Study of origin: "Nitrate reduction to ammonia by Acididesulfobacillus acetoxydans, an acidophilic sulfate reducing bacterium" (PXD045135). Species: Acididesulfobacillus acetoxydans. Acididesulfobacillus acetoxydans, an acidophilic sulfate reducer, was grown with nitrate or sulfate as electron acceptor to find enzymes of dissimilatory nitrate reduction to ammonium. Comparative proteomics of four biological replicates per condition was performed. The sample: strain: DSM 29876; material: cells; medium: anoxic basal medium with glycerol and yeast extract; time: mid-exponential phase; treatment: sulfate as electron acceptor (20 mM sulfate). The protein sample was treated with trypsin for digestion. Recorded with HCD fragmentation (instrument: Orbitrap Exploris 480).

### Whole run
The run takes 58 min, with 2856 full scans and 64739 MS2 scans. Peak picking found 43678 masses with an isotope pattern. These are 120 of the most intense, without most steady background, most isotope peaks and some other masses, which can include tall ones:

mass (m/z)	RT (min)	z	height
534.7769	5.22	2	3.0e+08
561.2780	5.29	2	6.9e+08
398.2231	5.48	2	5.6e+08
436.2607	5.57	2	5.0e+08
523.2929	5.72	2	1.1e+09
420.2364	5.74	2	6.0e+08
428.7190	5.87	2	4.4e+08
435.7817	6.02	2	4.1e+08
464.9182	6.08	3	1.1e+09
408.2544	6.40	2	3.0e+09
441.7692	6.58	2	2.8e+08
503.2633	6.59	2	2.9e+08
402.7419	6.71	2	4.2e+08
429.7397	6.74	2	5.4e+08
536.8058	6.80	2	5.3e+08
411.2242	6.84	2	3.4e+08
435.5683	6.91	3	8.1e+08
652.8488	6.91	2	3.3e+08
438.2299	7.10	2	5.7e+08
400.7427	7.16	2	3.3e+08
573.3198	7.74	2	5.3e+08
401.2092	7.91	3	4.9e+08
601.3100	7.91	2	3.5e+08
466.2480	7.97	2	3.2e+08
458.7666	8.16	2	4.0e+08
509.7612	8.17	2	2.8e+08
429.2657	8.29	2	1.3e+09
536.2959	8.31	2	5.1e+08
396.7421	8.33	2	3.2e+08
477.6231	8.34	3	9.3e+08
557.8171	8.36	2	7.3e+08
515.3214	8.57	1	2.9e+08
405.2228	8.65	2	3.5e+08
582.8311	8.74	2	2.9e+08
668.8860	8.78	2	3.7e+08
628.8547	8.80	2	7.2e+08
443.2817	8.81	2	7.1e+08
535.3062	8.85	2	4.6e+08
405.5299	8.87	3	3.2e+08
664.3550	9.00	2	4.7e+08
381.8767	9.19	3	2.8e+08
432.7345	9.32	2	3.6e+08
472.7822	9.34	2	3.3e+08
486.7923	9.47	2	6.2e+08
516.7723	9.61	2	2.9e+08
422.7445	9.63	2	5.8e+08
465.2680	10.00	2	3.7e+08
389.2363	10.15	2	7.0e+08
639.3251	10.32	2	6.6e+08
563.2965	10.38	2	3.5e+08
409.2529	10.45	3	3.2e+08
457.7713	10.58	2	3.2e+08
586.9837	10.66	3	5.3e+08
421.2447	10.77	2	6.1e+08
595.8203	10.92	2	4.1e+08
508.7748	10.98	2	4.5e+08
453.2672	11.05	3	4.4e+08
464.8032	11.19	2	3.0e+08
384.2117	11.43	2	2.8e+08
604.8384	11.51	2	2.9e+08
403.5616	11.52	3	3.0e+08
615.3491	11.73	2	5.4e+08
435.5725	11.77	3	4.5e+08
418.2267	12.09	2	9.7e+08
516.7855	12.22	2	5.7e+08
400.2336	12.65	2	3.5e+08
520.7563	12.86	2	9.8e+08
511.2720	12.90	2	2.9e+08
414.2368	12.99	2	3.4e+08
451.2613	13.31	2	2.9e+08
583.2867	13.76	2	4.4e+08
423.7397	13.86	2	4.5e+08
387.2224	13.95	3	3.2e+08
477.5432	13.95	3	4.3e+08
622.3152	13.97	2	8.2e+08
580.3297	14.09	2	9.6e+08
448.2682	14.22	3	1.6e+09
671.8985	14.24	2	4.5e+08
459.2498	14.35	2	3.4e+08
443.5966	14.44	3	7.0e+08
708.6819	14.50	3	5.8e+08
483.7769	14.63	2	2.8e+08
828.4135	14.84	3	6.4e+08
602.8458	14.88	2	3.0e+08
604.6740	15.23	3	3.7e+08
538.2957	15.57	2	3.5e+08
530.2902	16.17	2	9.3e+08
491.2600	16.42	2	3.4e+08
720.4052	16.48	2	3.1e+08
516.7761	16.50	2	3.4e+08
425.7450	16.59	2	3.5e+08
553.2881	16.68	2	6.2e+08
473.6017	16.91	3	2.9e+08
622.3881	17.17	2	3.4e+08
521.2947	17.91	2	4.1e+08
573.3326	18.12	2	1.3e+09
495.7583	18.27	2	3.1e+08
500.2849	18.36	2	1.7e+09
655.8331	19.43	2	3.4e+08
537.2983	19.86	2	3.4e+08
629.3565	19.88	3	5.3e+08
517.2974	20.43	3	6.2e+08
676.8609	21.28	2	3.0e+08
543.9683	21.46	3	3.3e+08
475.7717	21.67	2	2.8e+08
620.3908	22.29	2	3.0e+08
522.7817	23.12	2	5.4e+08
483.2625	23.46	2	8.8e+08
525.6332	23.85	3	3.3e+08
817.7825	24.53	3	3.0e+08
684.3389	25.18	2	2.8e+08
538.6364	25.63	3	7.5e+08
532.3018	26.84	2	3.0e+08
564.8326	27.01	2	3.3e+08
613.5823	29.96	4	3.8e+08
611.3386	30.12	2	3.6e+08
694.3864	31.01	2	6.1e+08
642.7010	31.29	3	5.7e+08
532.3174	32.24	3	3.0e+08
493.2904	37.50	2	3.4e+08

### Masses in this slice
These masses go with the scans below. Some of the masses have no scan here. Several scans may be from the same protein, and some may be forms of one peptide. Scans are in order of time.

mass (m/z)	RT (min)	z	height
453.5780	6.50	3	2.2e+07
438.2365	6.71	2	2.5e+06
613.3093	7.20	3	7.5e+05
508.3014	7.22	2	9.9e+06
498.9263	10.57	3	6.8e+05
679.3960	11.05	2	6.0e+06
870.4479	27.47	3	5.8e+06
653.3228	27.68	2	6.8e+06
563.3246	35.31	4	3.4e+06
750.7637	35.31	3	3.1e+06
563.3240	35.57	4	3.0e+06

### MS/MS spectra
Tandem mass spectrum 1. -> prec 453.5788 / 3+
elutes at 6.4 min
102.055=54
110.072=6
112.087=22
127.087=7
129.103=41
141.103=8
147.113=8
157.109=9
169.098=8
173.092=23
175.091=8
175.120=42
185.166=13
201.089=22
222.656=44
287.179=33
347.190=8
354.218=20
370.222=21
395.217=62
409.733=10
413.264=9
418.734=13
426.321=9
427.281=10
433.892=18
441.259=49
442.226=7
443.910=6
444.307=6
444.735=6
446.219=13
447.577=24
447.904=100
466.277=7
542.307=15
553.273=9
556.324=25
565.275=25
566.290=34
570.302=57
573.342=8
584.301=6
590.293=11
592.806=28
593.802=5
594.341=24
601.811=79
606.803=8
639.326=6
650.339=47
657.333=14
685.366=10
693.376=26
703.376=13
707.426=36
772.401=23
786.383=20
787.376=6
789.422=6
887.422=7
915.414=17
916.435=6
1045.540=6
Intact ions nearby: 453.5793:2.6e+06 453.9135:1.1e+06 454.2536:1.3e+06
What each peak is: 175.120 is y1 +R, 444.307 is y3 +LR, 222.656 is y3²⁺, 573.342 is y4 +E, 287.179 is y4²⁺, 789.422 is y6 +SE, 395.217 is y6²⁺, 566.290 is y10²⁺, 601.811 is y11²⁺ +A, 370.222 is b4, 441.259 is b5 +A, 570.302 is b6 +E, 657.333 is b7 +S, 786.383 is b8 +E, 915.414 is b9 +E, 592.806 is b11²⁺ +LR, 157.109 is y1-H2O, 427.281 is y3-NH3, 556.324 is y4-NH3, 685.366 is y5-NH3, 772.401 is y6-NH3, 553.273 is b6-NH3, 639.326 is b7-H2O, 584.301 is b11-NH3²⁺, 413.264 is a5, 542.307 is a6, 887.422 is a9, 447.577 is precursor-H2O³⁺, 447.904 is precursor-NH3³⁺, 173.092 is int. AE-CO, 201.089 is int. AE, 102.055 is immonium E, 112.087 is immonium R-NH3
Peptide: RAAAAESEELRR [near certain, 99%]
Protein: Small acid-soluble spore protein, alpha/beta-type, conserved site (DEACI_0550, A0A8S0W237)

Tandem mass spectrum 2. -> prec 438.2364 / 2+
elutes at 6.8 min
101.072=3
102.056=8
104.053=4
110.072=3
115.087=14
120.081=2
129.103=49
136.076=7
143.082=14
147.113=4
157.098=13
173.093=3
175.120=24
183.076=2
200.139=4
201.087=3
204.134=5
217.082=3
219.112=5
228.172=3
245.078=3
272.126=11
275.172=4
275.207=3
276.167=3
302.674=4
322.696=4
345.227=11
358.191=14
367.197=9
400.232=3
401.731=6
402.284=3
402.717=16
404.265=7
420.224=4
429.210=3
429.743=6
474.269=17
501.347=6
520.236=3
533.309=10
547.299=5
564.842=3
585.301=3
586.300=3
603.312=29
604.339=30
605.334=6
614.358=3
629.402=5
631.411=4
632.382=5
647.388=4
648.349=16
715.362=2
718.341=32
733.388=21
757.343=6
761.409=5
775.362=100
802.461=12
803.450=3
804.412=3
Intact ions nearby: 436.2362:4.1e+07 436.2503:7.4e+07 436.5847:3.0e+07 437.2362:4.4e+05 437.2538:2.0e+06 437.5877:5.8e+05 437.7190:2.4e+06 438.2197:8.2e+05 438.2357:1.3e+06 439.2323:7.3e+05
What each peak is: 175.120 is y1 +R, 276.167 is y2 +T, 404.265 is y3 +K, 533.309 is y4 +E, 604.339 is y5 +A, 302.674 is y5²⁺, 733.388 is y6 +E, 367.197 is y6²⁺, 402.717 is y7²⁺ +A, 143.082 is b2 +AA, 272.126 is b3 +E, 358.191 is y6-H2O²⁺, 115.087 is a2, 102.056 is immonium E
Peptide: AAEAEKTR [near certain, 99%]
Protein: Small acid-soluble spore protein, alpha/beta-type, conserved site (DEACI_0550, A0A8S0W237)

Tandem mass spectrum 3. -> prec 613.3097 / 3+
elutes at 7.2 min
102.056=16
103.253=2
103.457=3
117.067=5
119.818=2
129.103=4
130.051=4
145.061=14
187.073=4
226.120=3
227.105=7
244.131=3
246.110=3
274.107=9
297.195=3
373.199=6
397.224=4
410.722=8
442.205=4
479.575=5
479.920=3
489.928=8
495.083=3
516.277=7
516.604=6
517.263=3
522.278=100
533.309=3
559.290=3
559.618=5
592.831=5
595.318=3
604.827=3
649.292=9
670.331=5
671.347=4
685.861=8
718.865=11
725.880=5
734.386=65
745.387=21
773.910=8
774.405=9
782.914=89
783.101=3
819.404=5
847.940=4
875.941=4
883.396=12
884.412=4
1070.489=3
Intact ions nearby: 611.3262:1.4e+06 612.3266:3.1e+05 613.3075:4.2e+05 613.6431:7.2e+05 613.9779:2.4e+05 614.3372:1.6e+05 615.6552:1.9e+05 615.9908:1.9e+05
What each peak is: 533.309 is y4, 745.387 is y6 +PD, 373.199 is y6²⁺, 592.831 is y10²⁺, 685.861 is y12²⁺ +AD, 734.386 is y13²⁺ +P, 782.914 is y14²⁺ +P, 522.278 is y14³⁺, 875.941 is y16²⁺ +GE, 145.061 is b2 +SG, 274.107 is b3 +E, 129.103 is y1-H2O, 516.277 is y4-NH3, 725.880 is y13-NH3²⁺, 773.910 is y14-H2O²⁺, 774.405 is y14-NH3²⁺, 117.067 is a2, 246.110 is a3, 187.073 is int. GE, 227.105 is int. EP, 102.056 is immonium E
Peptide: SGEPPADRSPVPDRETK [near certain, 99%]
Protein: Small acid-soluble spore protein, alpha/beta-type, conserved site (DEACI_0550, A0A8S0W237)

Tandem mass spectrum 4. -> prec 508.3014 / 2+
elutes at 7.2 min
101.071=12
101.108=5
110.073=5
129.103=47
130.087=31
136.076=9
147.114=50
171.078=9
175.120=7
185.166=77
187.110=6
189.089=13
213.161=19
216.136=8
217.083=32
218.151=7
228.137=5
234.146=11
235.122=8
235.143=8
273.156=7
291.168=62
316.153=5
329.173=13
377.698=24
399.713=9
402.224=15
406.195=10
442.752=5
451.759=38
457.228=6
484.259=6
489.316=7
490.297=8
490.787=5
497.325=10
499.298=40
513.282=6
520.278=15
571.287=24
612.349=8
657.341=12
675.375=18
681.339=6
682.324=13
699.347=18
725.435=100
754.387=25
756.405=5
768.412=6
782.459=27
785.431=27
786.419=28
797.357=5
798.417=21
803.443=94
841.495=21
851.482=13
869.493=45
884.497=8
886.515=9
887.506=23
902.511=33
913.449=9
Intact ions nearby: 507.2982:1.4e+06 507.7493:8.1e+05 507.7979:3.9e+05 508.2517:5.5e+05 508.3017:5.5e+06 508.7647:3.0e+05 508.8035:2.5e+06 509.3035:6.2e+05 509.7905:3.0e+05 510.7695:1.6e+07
What each peak is: 147.114 is y1 +K, 234.146 is y2 +S, 291.168 is y3 +G, 406.195 is y4 +D, 803.443 is y7 +QRL, 402.224 is y7²⁺, 902.511 is y8 +V, 451.759 is y8²⁺, 213.161 is b2 +LV, 497.325 is b4 +QR, 725.435 is b6 +LD, 782.459 is b7 +G, 869.493 is b8 +S, 129.103 is y1-H2O, 130.087 is y1-NH3, 216.136 is y2-H2O, 273.156 is y3-H2O, 785.431 is y7-H2O, 786.419 is y7-NH3, 884.497 is y8-H2O, 442.752 is y8-H2O²⁺, 851.482 is b8-H2O, 185.166 is a2, 841.495 is a8, 499.298 is precursor-H2O²⁺, 228.137 is int. VQ, 513.282 is int. QRLD, 101.071 is immonium Q, 101.108 is immonium K
Peptide: LVQRLDGSK [near certain, 99%]
Protein: Propeptide PepSY amd peptidase M4 (DEACI_1129, A0A8S0XAY7)

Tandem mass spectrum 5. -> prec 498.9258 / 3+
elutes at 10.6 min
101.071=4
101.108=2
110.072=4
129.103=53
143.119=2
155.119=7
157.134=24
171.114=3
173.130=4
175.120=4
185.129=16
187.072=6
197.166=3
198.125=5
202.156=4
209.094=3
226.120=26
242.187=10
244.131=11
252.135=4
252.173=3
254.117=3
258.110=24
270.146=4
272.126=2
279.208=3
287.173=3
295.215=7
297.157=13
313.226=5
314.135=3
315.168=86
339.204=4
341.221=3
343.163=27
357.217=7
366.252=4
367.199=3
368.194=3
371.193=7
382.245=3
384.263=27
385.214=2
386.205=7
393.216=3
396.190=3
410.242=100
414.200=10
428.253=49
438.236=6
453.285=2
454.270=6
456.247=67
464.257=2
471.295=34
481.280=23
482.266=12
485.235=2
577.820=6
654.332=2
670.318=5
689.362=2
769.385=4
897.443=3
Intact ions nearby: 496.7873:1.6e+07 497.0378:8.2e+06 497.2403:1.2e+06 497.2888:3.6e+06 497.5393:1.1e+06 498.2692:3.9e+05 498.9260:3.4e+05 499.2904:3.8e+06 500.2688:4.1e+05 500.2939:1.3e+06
What each peak is: 670.318 is y6, 769.385 is y7 +V, 897.443 is y8 +Q, 171.114 is b2 +VA, 485.235 is b5 +DAQ, 129.103 is y1-H2O, 396.190 is y3-NH3, 143.119 is a2, 101.071 is immonium Q, 101.108 is immonium K, 110.072 is immonium H
Peptide: VADAQIQVADAHEK [very likely, 90%]
Protein: Small acid-soluble spore protein, alpha/beta-type, conserved site (DEACI_0550, A0A8S0W237)

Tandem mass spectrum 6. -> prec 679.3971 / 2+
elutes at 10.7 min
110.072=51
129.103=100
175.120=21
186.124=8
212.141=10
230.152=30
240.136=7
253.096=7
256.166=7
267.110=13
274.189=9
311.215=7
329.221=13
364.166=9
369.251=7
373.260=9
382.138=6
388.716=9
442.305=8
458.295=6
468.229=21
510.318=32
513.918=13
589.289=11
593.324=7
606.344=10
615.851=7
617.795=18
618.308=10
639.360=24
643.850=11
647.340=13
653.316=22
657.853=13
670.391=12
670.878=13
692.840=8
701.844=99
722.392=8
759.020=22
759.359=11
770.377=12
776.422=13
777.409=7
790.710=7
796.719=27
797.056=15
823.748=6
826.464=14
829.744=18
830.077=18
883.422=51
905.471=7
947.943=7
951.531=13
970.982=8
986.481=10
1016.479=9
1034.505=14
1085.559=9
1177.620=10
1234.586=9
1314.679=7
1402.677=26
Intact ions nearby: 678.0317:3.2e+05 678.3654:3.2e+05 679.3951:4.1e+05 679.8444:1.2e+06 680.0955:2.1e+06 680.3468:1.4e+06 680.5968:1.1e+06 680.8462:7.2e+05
What each peak is: no assignments
Peptide: unknown
A peptide near this m/z would explain some peaks: TKVLKDHEPEHPAAEEEHEHVVR (4+, m/z 679.84): 175.120 is y1, 230.152 is b2, 274.189 is y2, 329.221 is b3, 442.305 is b4, 510.318 is y4, 639.360 is y5, 776.422 is y6, 951.531 is b8, 1034.505 is y8, 1177.620 is b10, 1234.586 is y10, 1314.679 is b11, 1402.677 is y12

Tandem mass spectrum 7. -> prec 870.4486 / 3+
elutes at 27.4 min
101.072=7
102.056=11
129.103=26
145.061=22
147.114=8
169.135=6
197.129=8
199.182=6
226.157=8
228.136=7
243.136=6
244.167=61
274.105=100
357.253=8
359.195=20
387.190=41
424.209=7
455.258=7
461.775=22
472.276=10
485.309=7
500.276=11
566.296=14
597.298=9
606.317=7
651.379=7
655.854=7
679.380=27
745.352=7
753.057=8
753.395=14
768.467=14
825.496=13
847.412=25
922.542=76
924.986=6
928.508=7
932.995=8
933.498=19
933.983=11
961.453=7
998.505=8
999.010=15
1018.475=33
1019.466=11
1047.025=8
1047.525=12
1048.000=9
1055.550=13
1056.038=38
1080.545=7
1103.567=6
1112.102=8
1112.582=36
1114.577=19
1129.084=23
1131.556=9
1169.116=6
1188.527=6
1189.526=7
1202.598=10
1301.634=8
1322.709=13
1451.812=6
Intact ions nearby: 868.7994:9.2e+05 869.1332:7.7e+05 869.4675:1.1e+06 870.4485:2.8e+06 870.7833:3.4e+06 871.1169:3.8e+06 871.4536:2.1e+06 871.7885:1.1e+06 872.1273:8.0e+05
What each peak is: 147.114 is y1 +K, 244.167 is y2 +P, 357.253 is y3 +I, 485.309 is y4 +Q, 768.467 is y7 +PSV, 825.496 is y8 +G, 922.542 is y9 +P, 461.775 is y9²⁺, 1322.709 is y13, 932.995 is y17²⁺, 998.505 is y18²⁺ +M, 1055.550 is y19²⁺ +N, 145.061 is b2 +SG, 274.105 is b3 +E, 387.190 is b4 +I, 500.276 is b5 +L, 745.352 is b7 +NM, 129.103 is y1-H2O, 226.157 is y2-H2O, 1047.025 is y19-NH3²⁺, 1103.567 is y20-NH3²⁺, 597.298 is b6-NH3, 961.453 is b18-NH3²⁺, 359.195 is a4, 228.136 is int. LN, 243.136 is int. EI, 566.296 is int. PGPSVQ, 101.072 is immonium Q, 102.056 is immonium E, 999.010 is y18²⁺ 13C, 1047.525 is y19-NH3²⁺ 13C
Peptide: SGEILNMNNWKGTNQPGPSVQIPK [near certain, 99%]
Protein: Propeptide PepSY amd peptidase M4 (DEACI_1129, A0A8S0XAY7)

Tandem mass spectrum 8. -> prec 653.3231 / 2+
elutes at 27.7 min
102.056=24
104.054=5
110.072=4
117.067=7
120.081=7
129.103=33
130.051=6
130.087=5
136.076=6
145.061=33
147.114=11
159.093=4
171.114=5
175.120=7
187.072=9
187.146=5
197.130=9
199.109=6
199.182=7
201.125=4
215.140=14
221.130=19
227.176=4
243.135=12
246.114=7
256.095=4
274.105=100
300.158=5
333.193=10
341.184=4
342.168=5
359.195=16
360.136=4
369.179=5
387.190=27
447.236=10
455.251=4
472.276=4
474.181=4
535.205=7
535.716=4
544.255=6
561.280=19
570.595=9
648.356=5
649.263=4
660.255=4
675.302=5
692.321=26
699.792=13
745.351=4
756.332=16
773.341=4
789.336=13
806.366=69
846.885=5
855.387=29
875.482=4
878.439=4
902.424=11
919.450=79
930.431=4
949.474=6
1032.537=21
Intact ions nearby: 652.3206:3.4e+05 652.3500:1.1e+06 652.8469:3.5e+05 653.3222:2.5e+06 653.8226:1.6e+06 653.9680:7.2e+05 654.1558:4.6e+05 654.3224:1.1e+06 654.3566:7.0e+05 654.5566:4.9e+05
Against scan 7, the neutral mass is about 1303.69 Da lighter. Shared peaks include that scan's b2, b3, b4, b7 and y1.
What each peak is: 147.114 is y1 +K, 333.193 is y2 +W, 447.236 is y3 +N, 561.280 is y4 +N, 692.321 is y5 +M, 806.366 is y6 +N, 919.450 is y7 +L, 1032.537 is y8 +I, 145.061 is b2 +SG, 274.105 is b3 +E, 387.190 is b4 +I, 745.351 is b7 +LNM, 129.103 is y1-H2O, 130.087 is y1-NH3, 544.255 is y4-NH3, 789.336 is y6-NH3, 902.424 is y7-NH3, 256.095 is b3-H2O, 369.179 is b4-H2O, 117.067 is a2, 359.195 is a4, 187.072 is int. GE, 199.182 is int. IL-CO, 215.140 is int. EI-CO, 227.176 is int. IL, 243.135 is int. EI, 300.158 is int. GEI, 360.136 is int. NMN, 474.181 is int. NMNN, 102.056 is immonium E, 104.054 is immonium M, 159.093 is immonium W
Peptide: SGEILNMNNWK [near certain, 99%]
Protein: Propeptide PepSY amd peptidase M4 (DEACI_1129, A0A8S0XAY7)

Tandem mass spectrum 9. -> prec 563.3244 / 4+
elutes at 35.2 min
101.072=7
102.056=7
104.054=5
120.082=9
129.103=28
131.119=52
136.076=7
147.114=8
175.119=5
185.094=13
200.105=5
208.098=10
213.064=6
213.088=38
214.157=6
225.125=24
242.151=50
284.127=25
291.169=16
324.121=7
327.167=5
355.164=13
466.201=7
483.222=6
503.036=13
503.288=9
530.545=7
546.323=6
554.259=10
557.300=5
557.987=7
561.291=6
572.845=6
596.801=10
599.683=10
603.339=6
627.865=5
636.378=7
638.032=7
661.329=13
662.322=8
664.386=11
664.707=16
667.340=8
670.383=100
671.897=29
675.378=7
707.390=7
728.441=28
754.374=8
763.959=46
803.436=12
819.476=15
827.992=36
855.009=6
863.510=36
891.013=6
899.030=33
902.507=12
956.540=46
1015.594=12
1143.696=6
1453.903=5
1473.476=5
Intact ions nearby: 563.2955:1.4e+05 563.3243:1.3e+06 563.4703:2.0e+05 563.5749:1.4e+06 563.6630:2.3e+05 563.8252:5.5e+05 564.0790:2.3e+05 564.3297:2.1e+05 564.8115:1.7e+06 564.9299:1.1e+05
Compared with scan 4, this peptide measures about 1234.68 Da heavier. The peaks in common include scan 4's y1, y3, y7 and y8.
What each peak is: 147.114 is y1 +K, 291.169 is y3 +GS, 675.378 is y6 +RLD, 803.436 is y7 +Q, 902.507 is y8 +V, 1015.594 is y9 +L, 1143.696 is y10 +K, 636.378 is y11²⁺ +Q, 671.897 is y12²⁺ +A, 728.441 is y13²⁺ +I, 763.959 is y14²⁺ +A, 827.992 is y15²⁺ +Q, 863.510 is y16²⁺ +A, 899.030 is y17²⁺ +A, 599.683 is y17³⁺, 956.540 is y18²⁺ +D, 638.032 is y18³⁺, 670.383 is y19³⁺ +P, 503.036 is y19⁴⁺, 242.151 is b2 +IQ, 129.103 is y1-H2O, 627.865 is y11-NH3²⁺, 819.476 is y15-NH3²⁺, 855.009 is y16-NH3²⁺, 225.125 is b2-NH3, 214.157 is a2, 185.094 is int. PD-CO, 200.105 is int. AQ, 213.088 is int. PD, 284.127 is int. PDA, 355.164 is int. PDAA, 483.222 is int. PDAAQ, 554.259 is int. PDAAQA, 101.072 is immonium Q, 503.288 is y19⁴⁺ 13C
Peptide: IQPDAAQAIAQKLVQRLDGSK [near certain, 99%]
Protein: Propeptide PepSY amd peptidase M4 (DEACI_1129, A0A8S0XAY7)

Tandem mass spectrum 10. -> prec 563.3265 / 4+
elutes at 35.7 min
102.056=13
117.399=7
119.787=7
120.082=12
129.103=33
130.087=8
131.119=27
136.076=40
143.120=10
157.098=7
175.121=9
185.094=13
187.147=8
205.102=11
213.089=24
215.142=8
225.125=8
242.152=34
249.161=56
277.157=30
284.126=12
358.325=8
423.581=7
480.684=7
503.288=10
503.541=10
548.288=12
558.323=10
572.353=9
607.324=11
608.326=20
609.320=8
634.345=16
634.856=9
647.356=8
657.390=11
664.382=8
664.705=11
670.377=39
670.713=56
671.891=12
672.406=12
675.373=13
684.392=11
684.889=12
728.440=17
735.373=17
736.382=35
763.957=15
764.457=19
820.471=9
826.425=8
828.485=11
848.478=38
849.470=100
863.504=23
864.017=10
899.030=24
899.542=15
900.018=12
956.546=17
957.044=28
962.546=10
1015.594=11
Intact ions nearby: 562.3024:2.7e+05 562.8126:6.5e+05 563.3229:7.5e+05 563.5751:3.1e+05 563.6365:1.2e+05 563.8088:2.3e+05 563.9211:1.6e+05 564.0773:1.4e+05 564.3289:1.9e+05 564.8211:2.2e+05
The same precursor as scan 9. The peaks in common include that scan's y9, y12²⁺, y13²⁺, y14²⁺, y16²⁺, y17²⁺, y18²⁺ and y19³⁺.
What each peak is: 675.373 is y6, 1015.594 is y9 +LVQ, 572.353 is y10²⁺ +K, 671.891 is y12²⁺ +AQ, 728.440 is y13²⁺ +I, 763.957 is y14²⁺ +A, 863.504 is y16²⁺ +AQ, 899.030 is y17²⁺ +A, 956.546 is y18²⁺ +D, 670.377 is y19³⁺ +P, 242.152 is b2 +IQ, 129.103 is y1-H2O, 130.087 is y1-NH3, 225.125 is b2-NH3, 284.126 is int. PDA, 670.713 is y19³⁺ 13C, 764.457 is y14²⁺ 13C, 957.044 is y18²⁺ 13C
Peptide: IQPDAAQAIAQKLVQRLDGSK [near certain, 99%]
Protein: Propeptide PepSY amd peptidase M4 (DEACI_1129, A0A8S0XAY7)

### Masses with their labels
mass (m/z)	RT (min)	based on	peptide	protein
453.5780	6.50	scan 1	RAAAAESEELRR	Small acid-soluble spore protein, alpha/beta-type, conserved site (A0A8S0W237)
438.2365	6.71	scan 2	AAEAEKTR	Small acid-soluble spore protein, alpha/beta-type, conserved site (A0A8S0W237)
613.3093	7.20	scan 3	SGEPPADRSPVPDRETK	Small acid-soluble spore protein, alpha/beta-type, conserved site (A0A8S0W237)
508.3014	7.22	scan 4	LVQRLDGSK	Propeptide PepSY amd peptidase M4 (A0A8S0XAY7)
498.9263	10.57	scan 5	VADAQIQVADAHEK	Small acid-soluble spore protein, alpha/beta-type, conserved site (A0A8S0W237)
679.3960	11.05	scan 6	not assigned	-
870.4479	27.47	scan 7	SGEILNMNNWKGTNQPGPSVQIPK	Propeptide PepSY amd peptidase M4 (A0A8S0XAY7)
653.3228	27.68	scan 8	SGEILNMNNWK	Propeptide PepSY amd peptidase M4 (A0A8S0XAY7)
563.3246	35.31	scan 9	IQPDAAQAIAQKLVQRLDGSK	Propeptide PepSY amd peptidase M4 (A0A8S0XAY7)
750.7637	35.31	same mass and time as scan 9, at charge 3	IQPDAAQAIAQKLVQRLDGSK	Propeptide PepSY amd peptidase M4 (A0A8S0XAY7)
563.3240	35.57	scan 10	IQPDAAQAIAQKLVQRLDGSK	Propeptide PepSY amd peptidase M4 (A0A8S0XAY7)

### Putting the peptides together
- Scans 1, 2, 3 and 5: 4 peptides of Small acid-soluble spore protein, alpha/beta-type, conserved site (DEACI_0550, A0A8S0W237). These scans cover residues 376-392, 465-476, 479-486 and 642-655 of its 663 residues.
- Scans 4, 7, 8, 9 and 10: 4 peptides of Propeptide PepSY amd peptidase M4 (DEACI_1129, A0A8S0XAY7). These scans cover residues 121-165 of its 762 residues.